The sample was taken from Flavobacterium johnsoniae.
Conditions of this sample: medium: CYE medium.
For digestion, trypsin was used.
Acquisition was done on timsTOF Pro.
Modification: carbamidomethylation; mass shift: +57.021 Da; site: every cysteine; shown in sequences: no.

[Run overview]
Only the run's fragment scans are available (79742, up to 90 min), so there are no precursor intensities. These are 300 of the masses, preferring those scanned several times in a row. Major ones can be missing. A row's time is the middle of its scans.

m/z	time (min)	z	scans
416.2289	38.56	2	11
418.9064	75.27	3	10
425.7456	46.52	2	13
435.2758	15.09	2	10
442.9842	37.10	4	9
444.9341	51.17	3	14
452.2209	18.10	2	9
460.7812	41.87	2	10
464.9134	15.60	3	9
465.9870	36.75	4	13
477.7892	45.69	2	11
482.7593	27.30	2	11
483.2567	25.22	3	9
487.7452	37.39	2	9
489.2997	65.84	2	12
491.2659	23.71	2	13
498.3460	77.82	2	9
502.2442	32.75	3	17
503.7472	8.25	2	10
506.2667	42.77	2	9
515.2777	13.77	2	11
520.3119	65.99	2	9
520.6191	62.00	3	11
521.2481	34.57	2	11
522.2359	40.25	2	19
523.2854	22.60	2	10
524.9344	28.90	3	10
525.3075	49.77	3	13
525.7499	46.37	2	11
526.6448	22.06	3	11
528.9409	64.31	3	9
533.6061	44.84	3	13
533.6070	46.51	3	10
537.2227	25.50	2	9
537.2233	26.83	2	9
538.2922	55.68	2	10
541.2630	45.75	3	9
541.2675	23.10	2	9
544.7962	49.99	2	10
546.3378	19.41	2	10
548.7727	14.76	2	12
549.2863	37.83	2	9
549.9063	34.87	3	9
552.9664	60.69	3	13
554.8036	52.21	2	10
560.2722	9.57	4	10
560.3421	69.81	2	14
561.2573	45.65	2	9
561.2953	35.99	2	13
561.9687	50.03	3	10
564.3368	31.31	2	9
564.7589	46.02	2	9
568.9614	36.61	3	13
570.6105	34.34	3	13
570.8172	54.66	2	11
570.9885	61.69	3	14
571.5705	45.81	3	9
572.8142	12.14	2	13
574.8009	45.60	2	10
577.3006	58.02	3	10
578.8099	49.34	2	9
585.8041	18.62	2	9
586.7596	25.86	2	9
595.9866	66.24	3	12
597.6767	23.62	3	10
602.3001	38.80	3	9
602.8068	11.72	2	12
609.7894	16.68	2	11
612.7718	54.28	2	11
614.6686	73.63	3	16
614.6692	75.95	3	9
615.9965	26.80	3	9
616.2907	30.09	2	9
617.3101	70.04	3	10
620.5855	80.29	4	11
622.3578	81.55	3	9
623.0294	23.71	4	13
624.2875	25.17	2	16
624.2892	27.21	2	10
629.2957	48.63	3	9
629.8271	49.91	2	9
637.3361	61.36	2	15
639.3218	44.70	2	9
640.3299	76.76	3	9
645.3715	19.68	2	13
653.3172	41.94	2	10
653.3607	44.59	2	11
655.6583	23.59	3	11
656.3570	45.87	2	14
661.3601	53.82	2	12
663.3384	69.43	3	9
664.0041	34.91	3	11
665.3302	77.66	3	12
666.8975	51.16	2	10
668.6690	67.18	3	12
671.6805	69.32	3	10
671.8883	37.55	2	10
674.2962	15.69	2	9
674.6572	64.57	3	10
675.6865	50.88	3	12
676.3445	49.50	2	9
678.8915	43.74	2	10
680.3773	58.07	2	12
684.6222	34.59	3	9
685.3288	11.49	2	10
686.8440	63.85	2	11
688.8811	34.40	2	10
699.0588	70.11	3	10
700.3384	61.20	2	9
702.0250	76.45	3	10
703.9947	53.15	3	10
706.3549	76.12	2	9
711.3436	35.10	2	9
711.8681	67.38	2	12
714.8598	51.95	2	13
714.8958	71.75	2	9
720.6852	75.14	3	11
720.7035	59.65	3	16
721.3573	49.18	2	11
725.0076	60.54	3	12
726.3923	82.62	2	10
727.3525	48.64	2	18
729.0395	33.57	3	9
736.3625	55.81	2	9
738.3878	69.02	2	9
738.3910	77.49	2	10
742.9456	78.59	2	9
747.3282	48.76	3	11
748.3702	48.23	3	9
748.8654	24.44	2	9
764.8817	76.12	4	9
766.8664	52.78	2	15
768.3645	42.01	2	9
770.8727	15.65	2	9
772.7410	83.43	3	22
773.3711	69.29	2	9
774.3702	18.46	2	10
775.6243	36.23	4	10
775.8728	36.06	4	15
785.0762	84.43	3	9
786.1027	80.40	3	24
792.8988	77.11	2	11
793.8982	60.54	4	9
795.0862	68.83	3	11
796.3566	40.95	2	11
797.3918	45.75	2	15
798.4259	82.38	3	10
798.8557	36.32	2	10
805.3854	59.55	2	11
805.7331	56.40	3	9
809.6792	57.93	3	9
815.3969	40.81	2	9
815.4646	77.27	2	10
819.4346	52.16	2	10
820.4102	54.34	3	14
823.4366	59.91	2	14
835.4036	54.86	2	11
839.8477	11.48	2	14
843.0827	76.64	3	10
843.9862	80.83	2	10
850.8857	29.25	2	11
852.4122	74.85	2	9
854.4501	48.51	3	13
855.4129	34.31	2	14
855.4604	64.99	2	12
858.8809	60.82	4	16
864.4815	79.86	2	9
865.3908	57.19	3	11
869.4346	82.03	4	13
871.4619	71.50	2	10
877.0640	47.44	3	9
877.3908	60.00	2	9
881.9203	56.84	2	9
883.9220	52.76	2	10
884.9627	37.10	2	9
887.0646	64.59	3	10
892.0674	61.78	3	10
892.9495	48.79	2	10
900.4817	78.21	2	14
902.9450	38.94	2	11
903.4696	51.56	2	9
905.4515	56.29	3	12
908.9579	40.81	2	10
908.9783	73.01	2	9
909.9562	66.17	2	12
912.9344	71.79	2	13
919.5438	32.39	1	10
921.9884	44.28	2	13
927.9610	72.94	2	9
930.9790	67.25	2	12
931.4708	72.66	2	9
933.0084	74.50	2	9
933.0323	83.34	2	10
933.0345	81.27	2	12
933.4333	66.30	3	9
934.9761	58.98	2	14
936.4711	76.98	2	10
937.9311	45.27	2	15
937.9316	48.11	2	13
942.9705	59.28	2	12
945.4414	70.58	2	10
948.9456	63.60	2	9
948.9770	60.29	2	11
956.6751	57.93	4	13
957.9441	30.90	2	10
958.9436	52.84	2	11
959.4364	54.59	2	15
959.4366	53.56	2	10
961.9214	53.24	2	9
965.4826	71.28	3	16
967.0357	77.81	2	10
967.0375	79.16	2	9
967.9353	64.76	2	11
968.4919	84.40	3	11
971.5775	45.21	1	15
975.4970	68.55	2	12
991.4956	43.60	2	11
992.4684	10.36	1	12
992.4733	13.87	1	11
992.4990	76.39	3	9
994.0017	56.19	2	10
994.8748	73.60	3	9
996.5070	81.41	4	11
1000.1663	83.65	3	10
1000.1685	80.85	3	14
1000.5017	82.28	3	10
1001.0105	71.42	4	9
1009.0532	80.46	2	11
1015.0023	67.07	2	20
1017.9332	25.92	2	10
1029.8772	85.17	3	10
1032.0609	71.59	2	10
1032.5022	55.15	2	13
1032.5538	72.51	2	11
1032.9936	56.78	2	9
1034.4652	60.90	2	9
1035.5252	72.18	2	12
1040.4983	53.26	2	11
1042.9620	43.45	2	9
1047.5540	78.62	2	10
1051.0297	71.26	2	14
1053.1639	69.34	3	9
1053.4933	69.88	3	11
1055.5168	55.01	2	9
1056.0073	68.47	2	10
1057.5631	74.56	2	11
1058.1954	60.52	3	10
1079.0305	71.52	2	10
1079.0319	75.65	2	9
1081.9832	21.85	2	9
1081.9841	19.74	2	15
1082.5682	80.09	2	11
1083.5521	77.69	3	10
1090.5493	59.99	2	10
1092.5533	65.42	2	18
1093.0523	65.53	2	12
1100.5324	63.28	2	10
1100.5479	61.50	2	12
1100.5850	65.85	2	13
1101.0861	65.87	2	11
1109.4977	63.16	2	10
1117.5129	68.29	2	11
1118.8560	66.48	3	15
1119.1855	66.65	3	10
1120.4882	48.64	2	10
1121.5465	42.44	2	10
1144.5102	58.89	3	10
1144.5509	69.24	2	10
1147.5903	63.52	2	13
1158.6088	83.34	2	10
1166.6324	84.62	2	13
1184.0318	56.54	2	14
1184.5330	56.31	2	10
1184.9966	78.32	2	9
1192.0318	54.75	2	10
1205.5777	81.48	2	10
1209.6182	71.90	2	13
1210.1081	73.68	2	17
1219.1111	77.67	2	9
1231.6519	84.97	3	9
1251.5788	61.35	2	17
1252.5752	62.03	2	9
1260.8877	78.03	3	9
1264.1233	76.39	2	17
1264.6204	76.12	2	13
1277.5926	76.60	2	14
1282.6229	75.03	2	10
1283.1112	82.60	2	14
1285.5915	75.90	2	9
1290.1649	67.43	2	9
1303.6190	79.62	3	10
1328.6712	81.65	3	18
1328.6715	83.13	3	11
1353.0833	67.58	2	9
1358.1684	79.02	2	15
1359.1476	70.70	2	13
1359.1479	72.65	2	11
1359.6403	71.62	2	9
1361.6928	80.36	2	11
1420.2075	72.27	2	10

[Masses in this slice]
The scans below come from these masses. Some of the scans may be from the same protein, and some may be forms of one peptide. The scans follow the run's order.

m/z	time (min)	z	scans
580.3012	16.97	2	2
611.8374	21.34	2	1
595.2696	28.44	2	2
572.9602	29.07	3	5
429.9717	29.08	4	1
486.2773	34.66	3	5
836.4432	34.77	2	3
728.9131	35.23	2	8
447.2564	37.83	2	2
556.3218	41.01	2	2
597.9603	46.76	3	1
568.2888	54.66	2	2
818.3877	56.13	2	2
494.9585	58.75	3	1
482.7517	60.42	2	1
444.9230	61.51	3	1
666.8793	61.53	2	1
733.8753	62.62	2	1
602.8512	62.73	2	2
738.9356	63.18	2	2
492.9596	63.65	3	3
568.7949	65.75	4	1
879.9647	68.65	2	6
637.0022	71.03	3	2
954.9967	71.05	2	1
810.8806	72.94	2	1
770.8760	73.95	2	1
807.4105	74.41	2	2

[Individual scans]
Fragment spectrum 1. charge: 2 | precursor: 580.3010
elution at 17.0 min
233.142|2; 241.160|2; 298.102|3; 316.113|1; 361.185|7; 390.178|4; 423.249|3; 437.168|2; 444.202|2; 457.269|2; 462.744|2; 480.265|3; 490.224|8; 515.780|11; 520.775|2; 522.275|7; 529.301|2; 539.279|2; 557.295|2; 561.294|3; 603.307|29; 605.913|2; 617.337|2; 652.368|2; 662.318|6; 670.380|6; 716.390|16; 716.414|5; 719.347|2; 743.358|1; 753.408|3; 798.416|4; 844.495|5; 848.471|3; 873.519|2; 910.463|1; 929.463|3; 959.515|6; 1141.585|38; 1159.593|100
Interpreted peaks:
* 361.185 = y3 +EGR
* 490.224 = y4 +E
* 603.307 = y5 +I
* 716.390 = y6 +L
* 844.495 = y7 +K
* 959.515 = y8 +D
* 480.265 = y8++
* 515.780 = y9++ +A
* 316.113 = b3 +EAD
* 444.202 = b4 +K
* 557.295 = b5 +L
* 670.380 = b6 +I
* 298.102 = b3-H2O
* 539.279 = b5-H2O
* 652.368 = b6-H2O
* 910.463 = b8-H2O
* 529.301 = a5
* 1159.593 = precursor
Sequence: EADKLIEEGR - 0.99

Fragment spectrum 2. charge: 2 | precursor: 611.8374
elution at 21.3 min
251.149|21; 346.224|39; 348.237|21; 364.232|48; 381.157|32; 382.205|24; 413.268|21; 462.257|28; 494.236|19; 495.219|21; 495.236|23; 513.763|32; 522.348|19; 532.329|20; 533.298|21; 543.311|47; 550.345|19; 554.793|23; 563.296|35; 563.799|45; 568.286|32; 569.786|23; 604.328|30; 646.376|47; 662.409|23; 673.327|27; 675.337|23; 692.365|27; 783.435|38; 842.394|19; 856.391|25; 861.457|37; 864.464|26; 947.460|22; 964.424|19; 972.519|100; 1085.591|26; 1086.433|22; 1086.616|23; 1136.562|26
Interpreted peaks:
* 673.327 = y5
* 972.519 = y8 +IVS
* 1085.591 = y9 +L
* 543.311 = y9++
* 251.149 = b2 +HL
* 364.232 = b3 +I
* 550.345 = b5 +VS
* 346.224 = b3-H2O
* 532.329 = b5-H2O
Sequence: HLIVSPHYTR - 0.90

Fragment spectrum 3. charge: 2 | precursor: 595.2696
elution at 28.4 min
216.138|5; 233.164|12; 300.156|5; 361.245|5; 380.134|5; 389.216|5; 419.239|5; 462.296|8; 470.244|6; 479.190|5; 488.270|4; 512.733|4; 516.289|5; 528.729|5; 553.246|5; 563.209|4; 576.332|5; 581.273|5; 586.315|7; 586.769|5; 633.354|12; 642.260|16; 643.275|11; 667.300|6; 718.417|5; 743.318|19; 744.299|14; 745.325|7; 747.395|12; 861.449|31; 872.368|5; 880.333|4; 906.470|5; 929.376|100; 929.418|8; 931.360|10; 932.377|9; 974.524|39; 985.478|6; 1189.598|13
Interpreted peaks:
* 642.260 = y5
* 743.318 = y6 +T
* 872.368 = y7 +E
* 929.376 = y8 +G
* 512.733 = y9-H2O++
* 233.164 = a2
* 300.156 = int(IGE)
Sequence: FIGETGYCSR - 0.90
Probable second peptide in the scan: TILNNGNTITK, charge 2, m/z 594.83; its peaks: y3 361.245, y5 576.332, y6 633.354, y7 747.395, y8 861.449, y9 974.524

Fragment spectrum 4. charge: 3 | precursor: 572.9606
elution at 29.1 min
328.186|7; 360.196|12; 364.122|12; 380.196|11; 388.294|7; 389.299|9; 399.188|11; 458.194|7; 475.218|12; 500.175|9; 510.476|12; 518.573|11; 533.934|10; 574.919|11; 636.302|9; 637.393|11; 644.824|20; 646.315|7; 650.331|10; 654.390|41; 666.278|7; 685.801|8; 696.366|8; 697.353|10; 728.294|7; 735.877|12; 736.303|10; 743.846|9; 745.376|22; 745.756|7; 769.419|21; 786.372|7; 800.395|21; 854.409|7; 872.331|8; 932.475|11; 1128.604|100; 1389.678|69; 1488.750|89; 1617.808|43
Interpreted peaks:
* 388.294 = y3 +IKK
* 654.390 = y5 +HE
* 769.419 = y6 +D
* 932.475 = y7 +Y
* 1128.604 = y9 +PV
* 644.824 = y10++ +C
* 1389.678 = y11 +T
* 1488.750 = y12 +V
* 1617.808 = y13 +E
* 328.186 = b3 +VEV
* 636.302 = y10-NH3++
* 735.877 = y12-H2O++
* 800.395 = y13-H2O++
* 475.218 = int(PVYD)
Sequence: VEVTCPVYDHEIKK - 0.99

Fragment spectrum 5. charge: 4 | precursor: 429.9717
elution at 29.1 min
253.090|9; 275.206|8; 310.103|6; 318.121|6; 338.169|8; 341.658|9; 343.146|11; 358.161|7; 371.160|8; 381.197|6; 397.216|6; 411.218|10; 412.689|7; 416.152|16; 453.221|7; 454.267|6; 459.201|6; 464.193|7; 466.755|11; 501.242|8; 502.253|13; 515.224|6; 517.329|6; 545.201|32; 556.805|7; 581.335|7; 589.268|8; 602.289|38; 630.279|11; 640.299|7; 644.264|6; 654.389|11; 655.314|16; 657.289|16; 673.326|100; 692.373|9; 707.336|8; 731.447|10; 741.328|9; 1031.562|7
Interpreted peaks:
* 275.206 = y2 +KK
* 517.329 = y4 +EI
* 654.389 = y5 +H
* 1031.562 = y8 +VYD
* 589.268 = b5
* 411.218 = b4-H2O
Sequence: VEVTCPVYDHEIKK - 0.90

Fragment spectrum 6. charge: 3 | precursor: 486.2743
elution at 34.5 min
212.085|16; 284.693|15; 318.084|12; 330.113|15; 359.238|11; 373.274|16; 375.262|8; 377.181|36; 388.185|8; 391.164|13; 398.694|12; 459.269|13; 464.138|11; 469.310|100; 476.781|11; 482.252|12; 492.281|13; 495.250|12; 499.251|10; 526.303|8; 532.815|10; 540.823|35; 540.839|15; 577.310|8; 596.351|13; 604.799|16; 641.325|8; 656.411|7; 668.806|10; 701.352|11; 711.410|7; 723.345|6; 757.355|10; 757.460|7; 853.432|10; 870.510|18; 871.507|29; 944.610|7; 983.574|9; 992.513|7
Interpreted peaks:
* 469.310 = y4
* 284.693 = y5++ +V
* 870.510 = y8 +NTS
* 983.574 = y9 +I
* 540.823 = y10++ +P
* 377.181 = b3 +NYV
* 701.352 = b6 +PIN
Sequence: NYVPINTSVPPKK - 0.99

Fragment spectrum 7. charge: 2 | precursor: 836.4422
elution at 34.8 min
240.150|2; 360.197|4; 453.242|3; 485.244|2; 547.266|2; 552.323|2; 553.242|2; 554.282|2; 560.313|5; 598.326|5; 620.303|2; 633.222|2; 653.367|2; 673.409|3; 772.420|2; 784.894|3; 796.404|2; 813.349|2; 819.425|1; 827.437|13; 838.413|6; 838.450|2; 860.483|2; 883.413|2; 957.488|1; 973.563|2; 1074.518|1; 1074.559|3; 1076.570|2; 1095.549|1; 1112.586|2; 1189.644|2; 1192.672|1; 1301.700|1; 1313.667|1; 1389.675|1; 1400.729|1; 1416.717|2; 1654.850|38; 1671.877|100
Interpreted peaks:
* 360.197 = y3 +GQR
* 560.313 = y5 +SI
* 673.409 = y6 +I
* 1074.559 = y10
* 1301.700 = y12 +NL
* 772.420 = y14++ +KN
* 485.244 = b4
* 598.326 = b5 +L
* 1112.586 = b10
* 796.404 = b7-H2O
* 1095.549 = b10-NH3
* 827.437 = precursor-H2O++
* 1671.877 = precursor
Sequence: QKNNLTDNAISIGQR - 0.99

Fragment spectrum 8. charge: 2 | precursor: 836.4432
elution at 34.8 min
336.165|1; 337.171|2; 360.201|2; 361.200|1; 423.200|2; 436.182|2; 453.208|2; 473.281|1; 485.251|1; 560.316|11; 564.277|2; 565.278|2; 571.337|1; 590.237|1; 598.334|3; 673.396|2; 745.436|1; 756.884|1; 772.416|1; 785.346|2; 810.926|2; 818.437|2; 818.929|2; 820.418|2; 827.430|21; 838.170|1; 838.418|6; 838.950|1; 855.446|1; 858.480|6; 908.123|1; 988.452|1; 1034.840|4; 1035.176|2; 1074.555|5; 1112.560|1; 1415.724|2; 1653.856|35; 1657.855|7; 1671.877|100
Same precursor as scan 7 and at about the same time. Shared peaks include that scan's b4, b5, y3, y5, y6, y10 and y14++.
Interpreted peaks:
* 360.201 = y3 +GQR
* 473.281 = y4 +I
* 560.316 = y5 +S
* 673.396 = y6 +I
* 858.480 = y8 +NA
* 1074.555 = y10 +TD
* 1415.724 = y13 +NNL
* 772.416 = y14++ +K
* 485.251 = b4
* 598.334 = b5 +L
* 1112.560 = b10
* 827.430 = precursor-H2O++
* 1671.877 = precursor
Sequence: QKNNLTDNAISIGQR - 0.99

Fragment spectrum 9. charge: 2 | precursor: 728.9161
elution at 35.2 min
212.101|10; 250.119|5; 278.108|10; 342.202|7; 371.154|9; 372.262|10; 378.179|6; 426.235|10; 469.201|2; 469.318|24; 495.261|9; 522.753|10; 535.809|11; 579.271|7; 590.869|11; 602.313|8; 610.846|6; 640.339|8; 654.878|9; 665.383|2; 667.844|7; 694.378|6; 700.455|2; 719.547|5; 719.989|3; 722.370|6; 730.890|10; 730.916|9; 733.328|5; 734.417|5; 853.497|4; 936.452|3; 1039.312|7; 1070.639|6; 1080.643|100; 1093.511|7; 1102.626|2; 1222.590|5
Interpreted peaks:
* 372.262 = y3 +PKK
* 469.318 = y4 +P
* 1080.643 = y10
* 278.108 = b2 +NY
* 250.119 = a2
* 426.235 = int(PINT)
Sequence: NYVPINTSVPPKK - 0.90

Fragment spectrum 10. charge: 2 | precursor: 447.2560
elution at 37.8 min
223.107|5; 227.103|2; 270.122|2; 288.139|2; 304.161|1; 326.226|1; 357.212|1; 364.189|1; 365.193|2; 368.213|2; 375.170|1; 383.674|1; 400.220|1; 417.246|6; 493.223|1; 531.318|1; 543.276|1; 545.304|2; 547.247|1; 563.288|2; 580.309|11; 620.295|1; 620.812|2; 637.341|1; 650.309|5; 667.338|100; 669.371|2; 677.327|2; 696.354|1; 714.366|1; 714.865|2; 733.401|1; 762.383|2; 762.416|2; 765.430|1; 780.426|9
Interpreted peaks:
* 304.161 = y2 +ER
* 417.246 = y3 +I
* 580.309 = y4 +Y
* 667.338 = y5 +S
* 780.426 = y6 +I
* 400.220 = y3-NH3
* 563.288 = y4-NH3
* 650.309 = y5-NH3
* 762.416 = y6-H2O
* 364.189 = int(ISY)
Sequence: LISYIER - 0.99

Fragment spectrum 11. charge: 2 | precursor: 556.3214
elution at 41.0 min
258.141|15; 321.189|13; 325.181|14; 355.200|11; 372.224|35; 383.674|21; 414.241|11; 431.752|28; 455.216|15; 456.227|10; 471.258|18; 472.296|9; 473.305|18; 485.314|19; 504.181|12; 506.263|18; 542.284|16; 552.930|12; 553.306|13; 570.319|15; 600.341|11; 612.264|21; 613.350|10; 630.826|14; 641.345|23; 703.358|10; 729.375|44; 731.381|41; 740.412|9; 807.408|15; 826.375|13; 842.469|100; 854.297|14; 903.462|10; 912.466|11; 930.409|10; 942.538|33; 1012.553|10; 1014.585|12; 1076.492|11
Interpreted peaks:
* 372.224 = y3 +PQK
* 600.341 = y5 +EV
* 729.375 = y6 +E
* 842.469 = y7 +L
* 1012.553 = y9 +AV
* 641.345 = b6
* 740.412 = b7 +V
* 258.141 = y2-NH3
* 355.200 = y3-NH3
* 613.350 = a6
Sequence: VAVLEEVPQK - 0.99

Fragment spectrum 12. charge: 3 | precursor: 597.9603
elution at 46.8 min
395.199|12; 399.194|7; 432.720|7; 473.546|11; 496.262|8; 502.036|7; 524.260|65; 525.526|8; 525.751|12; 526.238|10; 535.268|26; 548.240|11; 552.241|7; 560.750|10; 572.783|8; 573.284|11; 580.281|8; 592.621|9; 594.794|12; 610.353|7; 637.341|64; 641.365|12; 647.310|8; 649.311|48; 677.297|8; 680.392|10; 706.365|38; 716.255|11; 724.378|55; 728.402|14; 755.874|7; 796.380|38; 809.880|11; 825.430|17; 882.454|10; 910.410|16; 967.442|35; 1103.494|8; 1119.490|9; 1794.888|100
Interpreted peaks:
* 535.268 = y5
* 649.311 = y6 +N
* 796.380 = y7 +F
* 910.410 = y8 +N
* 967.442 = y9 +G
* 524.260 = b4
* 637.341 = b5 +I
* 724.378 = b6 +S
* 825.430 = b7 +T
* 882.454 = b8 +G
* 525.751 = y10-H2O++
* 526.238 = y10-NH3++
* 809.880 = y15-NH3++
* 706.365 = b6-H2O
* 432.720 = b8-H2O++
* 496.262 = a4
Sequence: RYGFISTGNFNESTAK - 0.99

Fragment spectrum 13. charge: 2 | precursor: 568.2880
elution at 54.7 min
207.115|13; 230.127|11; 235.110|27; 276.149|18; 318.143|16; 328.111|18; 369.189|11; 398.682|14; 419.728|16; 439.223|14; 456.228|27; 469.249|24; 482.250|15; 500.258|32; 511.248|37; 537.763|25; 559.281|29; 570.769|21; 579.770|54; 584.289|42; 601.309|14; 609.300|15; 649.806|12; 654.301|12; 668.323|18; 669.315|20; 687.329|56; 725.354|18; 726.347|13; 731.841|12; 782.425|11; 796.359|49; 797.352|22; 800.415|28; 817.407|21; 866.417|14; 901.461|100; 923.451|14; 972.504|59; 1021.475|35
Interpreted peaks:
* 439.223 = y3 +YEK
* 687.329 = y5 +FT
* 800.415 = y6 +L
* 901.461 = y7 +T
* 972.504 = y8 +A
* 235.110 = b2 +YA
* 669.315 = y5-H2O
* 318.143 = b3-H2O
* 207.115 = a2
* 559.281 = precursor-H2O++
Sequence: YATLFTYEK - 0.99

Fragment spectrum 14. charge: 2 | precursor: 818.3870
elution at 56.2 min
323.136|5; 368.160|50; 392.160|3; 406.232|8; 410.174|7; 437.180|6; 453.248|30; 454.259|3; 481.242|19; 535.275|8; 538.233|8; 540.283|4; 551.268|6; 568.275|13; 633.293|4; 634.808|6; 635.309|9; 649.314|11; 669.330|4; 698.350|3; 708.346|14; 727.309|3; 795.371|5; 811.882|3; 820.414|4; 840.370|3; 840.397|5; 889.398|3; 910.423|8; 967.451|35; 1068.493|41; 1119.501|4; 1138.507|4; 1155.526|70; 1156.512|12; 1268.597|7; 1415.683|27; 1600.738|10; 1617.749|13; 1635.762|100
Against scan 12, this peptide measures about 156.10 Da lighter. Shared peaks include that scan's y5, y6, y8 and y9. Moved by the same mass: that scan's b4 to 368.160 (b3 here), b5 to 481.242 (b4 here), b6 to 568.275 (b5 here), b7 to 669.330 (b6 here).
Interpreted peaks:
* 406.232 = y4
* 535.275 = y5 +E
* 649.314 = y6 +N
* 910.423 = y8 +NF
* 967.451 = y9 +G
* 1068.493 = y10 +T
* 1155.526 = y11 +S
* 1268.597 = y12 +I
* 634.808 = y12++
* 1415.683 = y13 +F
* 708.346 = y13++
* 368.160 = b3 +YGF
* 481.242 = b4 +I
* 568.275 = b5 +S
* 669.330 = b6 +T
* 840.397 = b8 +GN
* 1138.507 = y11-NH3
* 453.248 = a4
* 540.283 = a5
* 1635.762 = precursor
* 635.309 = y12++ 13C
Sequence: YGFISTGNFNESTAK - 0.99

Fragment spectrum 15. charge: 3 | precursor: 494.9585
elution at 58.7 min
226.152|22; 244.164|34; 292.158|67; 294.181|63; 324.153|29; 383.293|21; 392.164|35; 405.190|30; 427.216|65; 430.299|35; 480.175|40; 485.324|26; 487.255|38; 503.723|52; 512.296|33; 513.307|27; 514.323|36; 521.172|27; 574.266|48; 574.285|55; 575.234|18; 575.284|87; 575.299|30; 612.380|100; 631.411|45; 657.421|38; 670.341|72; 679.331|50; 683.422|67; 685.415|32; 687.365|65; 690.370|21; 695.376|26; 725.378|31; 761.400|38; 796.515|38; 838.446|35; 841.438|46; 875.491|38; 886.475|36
Interpreted peaks:
* 244.164 = y2 +PK
* 487.255 = y4 +EN
* 574.285 = y5 +S
* 687.365 = y6 +L
* 513.307 = b5
* 612.380 = b6 +V
* 683.422 = b7 +A
* 796.515 = b8 +I
* 670.341 = y6-NH3
Sequence: RATAIVAILSENPK - 0.99

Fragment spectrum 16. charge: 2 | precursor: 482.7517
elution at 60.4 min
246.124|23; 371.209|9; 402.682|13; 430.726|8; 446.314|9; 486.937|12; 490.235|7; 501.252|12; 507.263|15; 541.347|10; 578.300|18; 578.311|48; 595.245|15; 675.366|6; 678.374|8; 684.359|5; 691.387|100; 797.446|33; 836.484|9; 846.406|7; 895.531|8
Interpreted peaks:
* 507.263 = y4
* 578.300 = y5 +A
* 691.387 = y6 +L
* 490.235 = y4-NH3
* 430.726 = y7-NH3++
* 246.124 = a2
* 371.209 = int(WLA)
Sequence: SWLAFNAR - 0.90

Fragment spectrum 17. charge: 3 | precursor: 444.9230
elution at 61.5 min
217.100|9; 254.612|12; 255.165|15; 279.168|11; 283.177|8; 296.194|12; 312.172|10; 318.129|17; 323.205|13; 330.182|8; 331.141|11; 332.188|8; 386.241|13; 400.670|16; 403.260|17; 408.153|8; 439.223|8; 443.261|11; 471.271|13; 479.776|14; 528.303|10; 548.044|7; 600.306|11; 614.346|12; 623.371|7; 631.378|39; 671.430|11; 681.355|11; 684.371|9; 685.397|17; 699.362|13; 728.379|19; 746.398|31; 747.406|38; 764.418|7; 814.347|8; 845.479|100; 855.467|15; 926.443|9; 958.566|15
Interpreted peaks:
* 403.260 = y3 +KQK
* 631.378 = y5 +DL
* 746.398 = y6 +D
* 845.479 = y7 +V
* 958.566 = y8 +L
* 479.776 = y8++
* 386.241 = y3-NH3
* 614.346 = y5-NH3
* 471.271 = y8-NH3++
* 684.371 = b6-H2O
Sequence: FNLLVDDLKQK - 0.99

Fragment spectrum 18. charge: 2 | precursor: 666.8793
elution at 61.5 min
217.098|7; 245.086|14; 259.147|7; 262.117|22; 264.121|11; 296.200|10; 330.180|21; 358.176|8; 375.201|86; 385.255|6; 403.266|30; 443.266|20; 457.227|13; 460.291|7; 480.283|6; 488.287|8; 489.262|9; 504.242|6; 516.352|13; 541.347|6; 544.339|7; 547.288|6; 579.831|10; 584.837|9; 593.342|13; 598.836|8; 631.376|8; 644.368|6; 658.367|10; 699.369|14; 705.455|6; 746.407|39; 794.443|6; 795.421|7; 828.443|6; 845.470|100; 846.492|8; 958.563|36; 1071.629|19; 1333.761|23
The same neutral mass as scan 17, in a different charge state and at about the same time. The peaks in common include scan 17's y3, y5, y6, y7 and y8.
Interpreted peaks:
* 403.266 = y3 +KQK
* 516.352 = y4 +L
* 631.376 = y5 +D
* 746.407 = y6 +D
* 845.470 = y7 +V
* 958.563 = y8 +L
* 1071.629 = y9 +L
* 593.342 = y10++ +N
* 262.117 = b2 +FN
* 375.201 = b3 +L
* 488.287 = b4 +L
* 385.255 = y3-H2O
* 828.443 = y7-NH3
* 584.837 = y10-NH3++
* 358.176 = b3-NH3
* 460.291 = a4
* 658.367 = precursor-NH3++
Sequence: FNLLVDDLKQK - 0.99

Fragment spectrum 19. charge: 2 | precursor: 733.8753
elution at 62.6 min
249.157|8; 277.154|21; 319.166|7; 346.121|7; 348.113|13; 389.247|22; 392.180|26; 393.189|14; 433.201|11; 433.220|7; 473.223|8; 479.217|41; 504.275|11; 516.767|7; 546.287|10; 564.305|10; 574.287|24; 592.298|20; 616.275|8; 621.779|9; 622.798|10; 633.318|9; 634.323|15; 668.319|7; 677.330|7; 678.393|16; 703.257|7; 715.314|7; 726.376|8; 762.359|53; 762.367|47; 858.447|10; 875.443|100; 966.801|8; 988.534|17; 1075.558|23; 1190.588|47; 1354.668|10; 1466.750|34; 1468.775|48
Interpreted peaks:
* 389.247 = y3 +TLR
* 504.275 = y4 +D
* 633.318 = y5 +E
* 762.359 = y6 +E
* 875.443 = y7 +I
* 988.534 = y8 +L
* 1075.558 = y9 +S
* 1190.588 = y10 +D
* 677.330 = y11++ +Y
* 277.154 = b2 +IY
* 392.180 = b3 +D
* 479.217 = b4 +S
* 592.298 = b5 +L
* 668.319 = y11-H2O++
* 574.287 = b5-H2O
* 249.157 = a2
* 564.305 = a5
* 346.121 = int(EDT)
Sequence: IYDSLIEEDTLR - 0.99

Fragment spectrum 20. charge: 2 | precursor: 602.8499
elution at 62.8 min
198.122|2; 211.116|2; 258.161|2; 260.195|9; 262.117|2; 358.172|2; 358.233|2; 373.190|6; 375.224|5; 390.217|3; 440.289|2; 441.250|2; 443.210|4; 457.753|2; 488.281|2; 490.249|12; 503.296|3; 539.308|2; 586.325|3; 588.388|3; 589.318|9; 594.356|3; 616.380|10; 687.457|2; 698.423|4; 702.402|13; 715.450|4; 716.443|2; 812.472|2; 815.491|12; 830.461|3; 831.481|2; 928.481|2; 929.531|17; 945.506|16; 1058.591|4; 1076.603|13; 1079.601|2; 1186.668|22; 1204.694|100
Interpreted peaks:
* 260.195 = y2 +LK
* 375.224 = y3 +D
* 490.249 = y4 +D
* 589.318 = y5 +V
* 702.402 = y6 +L
* 815.491 = y7 +L
* 929.531 = y8 +N
* 1076.603 = y9 +F
* 390.217 = b3 +KFN
* 503.296 = b4 +L
* 616.380 = b5 +L
* 715.450 = b6 +V
* 358.233 = b6++
* 945.506 = b8 +DD
* 1058.591 = b9 +L
* 258.161 = b2-H2O
* 373.190 = b3-NH3
* 698.423 = b6-NH3
* 812.472 = b7-H2O
* 928.481 = b8-NH3
* 588.388 = a5
* 687.457 = a6
* 1204.694 = precursor
* 262.117 = int(FN)
* 440.289 = int(NLLV)
* 443.210 = int(LVDD)
Sequence: KFNLLVDDLK - 0.99

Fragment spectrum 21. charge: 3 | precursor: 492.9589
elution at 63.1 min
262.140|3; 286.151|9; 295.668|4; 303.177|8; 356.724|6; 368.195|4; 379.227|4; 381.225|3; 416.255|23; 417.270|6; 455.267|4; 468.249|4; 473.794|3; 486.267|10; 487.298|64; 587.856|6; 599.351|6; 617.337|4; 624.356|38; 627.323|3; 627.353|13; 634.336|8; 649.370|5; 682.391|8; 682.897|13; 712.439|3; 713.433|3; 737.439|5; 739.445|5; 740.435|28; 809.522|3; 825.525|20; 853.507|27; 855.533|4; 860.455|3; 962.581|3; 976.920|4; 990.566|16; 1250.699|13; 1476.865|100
Interpreted peaks:
* 303.177 = y3 +AGR
* 416.255 = y4 +L
* 487.298 = y5 +A
* 624.356 = y6 +H
* 737.439 = y7 +L
* 379.227 = y10+++ +REI
* 1250.699 = y11 +D
* 682.391 = y12++ +I
* 455.267 = y12+++
* 627.353 = b5
* 740.435 = b6 +I
* 853.507 = b7 +L
* 990.566 = b8 +H
* 587.856 = b10++ +AL
* 286.151 = y3-NH3
* 617.337 = y11-NH3++
* 599.351 = a5
* 712.439 = a6
* 962.581 = a8
* 1476.865 = precursor
Sequence: LIDREILHALAGR - 0.99

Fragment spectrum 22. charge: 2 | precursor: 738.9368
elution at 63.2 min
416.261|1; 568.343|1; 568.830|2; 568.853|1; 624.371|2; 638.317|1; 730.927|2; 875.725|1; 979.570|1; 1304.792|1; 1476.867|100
Interpreted peaks:
* 416.261 = y4
* 979.570 = y9
* 568.343 = y10++ +R
* 1476.867 = precursor
Sequence: LIDREILHALAGR - 0.90

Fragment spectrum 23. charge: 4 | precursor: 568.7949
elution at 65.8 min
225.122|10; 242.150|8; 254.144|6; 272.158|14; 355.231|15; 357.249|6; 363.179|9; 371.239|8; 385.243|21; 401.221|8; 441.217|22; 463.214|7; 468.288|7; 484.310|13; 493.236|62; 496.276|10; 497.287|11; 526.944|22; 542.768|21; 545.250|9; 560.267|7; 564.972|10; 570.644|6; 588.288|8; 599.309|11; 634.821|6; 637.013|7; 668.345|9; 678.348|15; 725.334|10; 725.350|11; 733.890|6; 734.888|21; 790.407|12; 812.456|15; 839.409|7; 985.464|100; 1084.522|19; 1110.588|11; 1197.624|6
Interpreted peaks:
* 637.013 = y16+++
Sequence: AAGYATDPKYPDKLISYIER at M+1 - 0.35; alternatively EVEAYPEFRTGIRDYSVIK - 0.05

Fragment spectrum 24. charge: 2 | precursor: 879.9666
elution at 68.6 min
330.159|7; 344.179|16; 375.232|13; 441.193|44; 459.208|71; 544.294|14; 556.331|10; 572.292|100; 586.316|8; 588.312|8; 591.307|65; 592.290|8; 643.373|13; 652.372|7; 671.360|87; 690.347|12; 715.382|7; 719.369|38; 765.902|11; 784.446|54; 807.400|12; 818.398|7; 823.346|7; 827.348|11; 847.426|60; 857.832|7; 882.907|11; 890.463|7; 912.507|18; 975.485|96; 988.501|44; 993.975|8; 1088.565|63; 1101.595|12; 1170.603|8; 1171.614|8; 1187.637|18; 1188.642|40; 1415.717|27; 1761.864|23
Interpreted peaks:
* 375.232 = y3 +SLR
* 591.307 = y5 +SE
* 719.369 = y6 +Q
* 847.426 = y7 +Q
* 975.485 = y8 +Q
* 1088.565 = y9 +I
* 1187.637 = y10 +V
* 715.382 = y12++ +EI
* 765.902 = y13++ +T
* 330.159 = b3 +DIT
* 459.208 = b4 +E
* 572.292 = b5 +I
* 671.360 = b6 +V
* 784.446 = b7 +I
* 912.507 = b8 +Q
* 1170.603 = y10-NH3
* 441.193 = b4-H2O
* 544.294 = a5
* 344.179 = int(ITE)
* 1171.614 = y10-NH3 13C
Sequence: DITEIVIQQQSESLR - 0.99

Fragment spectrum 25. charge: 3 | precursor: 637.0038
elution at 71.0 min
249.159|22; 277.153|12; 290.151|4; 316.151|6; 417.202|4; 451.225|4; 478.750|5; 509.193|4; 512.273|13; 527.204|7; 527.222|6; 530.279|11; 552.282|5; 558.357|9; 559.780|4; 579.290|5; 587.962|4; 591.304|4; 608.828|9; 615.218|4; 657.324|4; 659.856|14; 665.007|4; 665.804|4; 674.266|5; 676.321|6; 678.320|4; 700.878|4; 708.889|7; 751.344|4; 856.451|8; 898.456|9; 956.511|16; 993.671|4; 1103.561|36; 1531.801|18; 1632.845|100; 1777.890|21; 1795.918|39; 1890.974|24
Interpreted peaks:
* 558.357 = y5
* 956.511 = y8 +TCH
* 478.750 = y8++
* 1103.561 = y9 +F
* 552.282 = y9++
* 608.828 = y10++ +L
* 708.889 = y12++ +VT
* 1531.801 = y13 +D
* 1632.845 = y14 +T
* 1795.918 = y15 +Y
* 898.456 = y15++
* 277.153 = b2 +IY
* 676.321 = b11++
* 1777.890 = y15-H2O
* 249.159 = a2
* 316.151 = int(TDV)
* 527.204 = int(TCHQ)
Sequence: IYTDVTLFTCHQGILK - 0.99

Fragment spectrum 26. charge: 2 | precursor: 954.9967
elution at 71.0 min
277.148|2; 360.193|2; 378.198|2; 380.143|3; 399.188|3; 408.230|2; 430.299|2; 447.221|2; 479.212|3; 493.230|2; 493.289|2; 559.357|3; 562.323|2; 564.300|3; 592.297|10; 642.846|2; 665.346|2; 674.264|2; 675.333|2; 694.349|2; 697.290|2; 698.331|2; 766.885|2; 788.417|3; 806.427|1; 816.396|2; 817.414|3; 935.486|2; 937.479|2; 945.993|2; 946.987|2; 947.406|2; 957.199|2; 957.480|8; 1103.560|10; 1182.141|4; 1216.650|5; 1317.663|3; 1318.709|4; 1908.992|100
Interpreted peaks:
* 430.299 = y4
* 1103.560 = y9
* 1216.650 = y10 +L
* 378.198 = b3 +IYT
* 493.230 = b4 +D
* 592.297 = b5 +V
* 806.427 = b7 +TL
* 360.193 = b3-H2O
* 675.333 = b6-H2O
* 788.417 = b7-H2O
* 935.486 = b8-H2O
* 816.396 = b14-H2O++
* 564.300 = a5
* 945.993 = precursor-H2O++
* 1908.992 = precursor
* 380.143 = int(YTD)
* 479.212 = int(YTDV)
Sequence: IYTDVTLFTCHQGILK - 0.90

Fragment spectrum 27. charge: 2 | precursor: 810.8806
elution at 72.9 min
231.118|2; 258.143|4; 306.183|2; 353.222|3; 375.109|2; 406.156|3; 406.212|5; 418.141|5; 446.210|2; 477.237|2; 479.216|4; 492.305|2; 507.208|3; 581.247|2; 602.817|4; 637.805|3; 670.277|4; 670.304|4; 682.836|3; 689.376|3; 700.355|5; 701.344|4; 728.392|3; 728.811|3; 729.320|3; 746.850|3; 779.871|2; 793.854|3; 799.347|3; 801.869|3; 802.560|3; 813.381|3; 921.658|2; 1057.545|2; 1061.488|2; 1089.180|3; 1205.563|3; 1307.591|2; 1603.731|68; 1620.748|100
Interpreted peaks:
* 406.212 = y3 +MQK
* 700.355 = y5 +FF
* 746.850 = y11++
* 418.141 = b3 +QEC
* 258.143 = y2-NH3
* 728.811 = b11-H2O++
* 729.320 = b11-NH3++
* 801.869 = precursor-H2O++
* 1620.748 = precursor
Sequence: QECFLKDFFMQK - 0.90

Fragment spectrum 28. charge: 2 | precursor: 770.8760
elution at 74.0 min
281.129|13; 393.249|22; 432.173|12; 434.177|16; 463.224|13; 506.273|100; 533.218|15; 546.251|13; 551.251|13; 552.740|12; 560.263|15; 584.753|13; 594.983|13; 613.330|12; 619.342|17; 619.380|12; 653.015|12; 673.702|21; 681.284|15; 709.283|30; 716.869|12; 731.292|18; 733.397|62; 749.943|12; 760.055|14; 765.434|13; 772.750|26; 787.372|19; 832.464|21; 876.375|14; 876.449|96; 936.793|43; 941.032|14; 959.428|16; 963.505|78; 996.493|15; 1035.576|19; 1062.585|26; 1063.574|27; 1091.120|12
Interpreted peaks:
* 506.273 = y4
* 733.397 = y6 +NI
* 832.464 = y7 +V
* 963.505 = y8 +M
* 709.283 = b6
* 681.284 = a6
Sequence: ADEYVMVNIPSFR - 0.99

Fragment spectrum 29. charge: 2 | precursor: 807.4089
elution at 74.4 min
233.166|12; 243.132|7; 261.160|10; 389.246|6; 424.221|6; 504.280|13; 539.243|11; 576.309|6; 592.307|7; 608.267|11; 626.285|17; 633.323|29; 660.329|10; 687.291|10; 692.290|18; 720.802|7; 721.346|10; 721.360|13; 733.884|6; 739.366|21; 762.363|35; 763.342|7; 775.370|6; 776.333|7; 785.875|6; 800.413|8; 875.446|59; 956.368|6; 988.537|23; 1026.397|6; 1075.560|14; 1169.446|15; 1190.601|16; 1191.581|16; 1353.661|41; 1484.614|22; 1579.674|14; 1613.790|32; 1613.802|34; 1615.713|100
Against scan 19, this peptide measures about 147.07 Da heavier. Recurring here: that scan's y3, y4, y5, y6, y7, y8, y9 and y10. Moved by the same mass: that scan's b2 to 424.221 (b3 here), b3 to 539.243 (b4 here), b4 to 626.285 (b5 here), b5 to 739.366 (b6 here).
Interpreted peaks:
* 389.246 = y3 +TLR
* 504.280 = y4 +D
* 633.323 = y5 +E
* 762.363 = y6 +E
* 875.446 = y7 +I
* 988.537 = y8 +L
* 1075.560 = y9 +S
* 1190.601 = y10 +D
* 1353.661 = y11 +Y
* 733.884 = y12++ +I
* 261.160 = b2 +FI
* 424.221 = b3 +Y
* 539.243 = b4 +D
* 626.285 = b5 +S
* 739.366 = b6 +L
* 608.267 = b5-H2O
* 721.360 = b6-H2O
* 233.166 = a2
* 1613.802 = precursor
* 243.132 = int(IE)
Sequence: FIYDSLIEEDTLR - 0.99

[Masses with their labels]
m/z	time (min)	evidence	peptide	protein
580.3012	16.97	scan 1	EADKLIEEGR	Pseudouridine synthase (Q8RIU2)
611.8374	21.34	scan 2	HLIVSPHYTR	ppk
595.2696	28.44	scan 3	FIGETGYCSR	Pseudouridine synthase (Q8RIU2)
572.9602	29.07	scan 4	VEVTCPVYDHEIKK	ppk
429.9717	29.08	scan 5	VEVTCPVYDHEIKK	ppk
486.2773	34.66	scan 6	NYVPINTSVPPKK	Peptidoglycan hydrolase (A5FIM2)
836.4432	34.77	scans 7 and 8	QKNNLTDNAISIGQR	Peptidoglycan hydrolase (A5FIM2)
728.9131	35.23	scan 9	NYVPINTSVPPKK	Peptidoglycan hydrolase (A5FIM2)
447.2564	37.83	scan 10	LISYIER	Peptidoglycan hydrolase (A5FIM2)
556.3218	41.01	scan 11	VAVLEEVPQK	ppk
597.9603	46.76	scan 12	RYGFISTGNFNESTAK	ppk
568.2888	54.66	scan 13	YATLFTYEK	Peptidoglycan hydrolase (A5FIM2)
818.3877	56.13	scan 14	YGFISTGNFNESTAK	ppk
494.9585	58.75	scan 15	RATAIVAILSENPK	Chemotaxis protein MotB (A0A1M6PAU9)
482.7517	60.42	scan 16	SWLAFNAR	ppk
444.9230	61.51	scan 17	FNLLVDDLKQK	Peptidoglycan hydrolase (A5FIM2)
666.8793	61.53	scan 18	FNLLVDDLKQK	Peptidoglycan hydrolase (A5FIM2)
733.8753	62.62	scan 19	IYDSLIEEDTLR	ppk
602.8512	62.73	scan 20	KFNLLVDDLK	Peptidoglycan hydrolase (A5FIM2)
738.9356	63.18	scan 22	LIDREILHALAGR	ppk
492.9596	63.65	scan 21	LIDREILHALAGR	ppk
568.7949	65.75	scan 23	AAGYATDPKYPDKLISYIER at M+1 (only a guess)	Peptidoglycan hydrolase (A5FIM2), if the peptide is right
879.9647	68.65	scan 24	DITEIVIQQQSESLR	ppk
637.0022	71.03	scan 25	IYTDVTLFTCHQGILK	ppk
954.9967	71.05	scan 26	IYTDVTLFTCHQGILK	ppk
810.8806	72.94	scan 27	QECFLKDFFMQK	ppk
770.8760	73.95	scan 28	ADEYVMVNIPSFR	Murein L,D-transpeptidase YcbB/YkuD (A0A1M5GY55)
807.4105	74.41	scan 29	FIYDSLIEEDTLR	ppk

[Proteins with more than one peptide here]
- Scans 1 and 3: 2 peptides of Pseudouridine synthase (Q8RIU2). These scans cover residues 11-20 and 22-31 of its 304 residues.
- Scans 2, 4, 5, 11, 12, 14, 16, 19, 21, 22, 24, 25, 26, 27 and 29: 12 peptides of Polyphosphate kinase (ppk, A0A1M5IBI1). These scans cover residues 12-19, 81-95, 121-132, 260-272, 447-478, 498-507, 513-525, 618-631 and 681-690 of its 692 residues.
- Scans 6, 7, 8, 9, 10, 13, 17, 18 and 20: 6 peptides of Peptidoglycan hydrolase (Fjoh_1913, A5FIM2). These scans cover residues 170-178, 203-209, 223-235 and 270-294 of its 298 residues. Scan 23 may belong here too.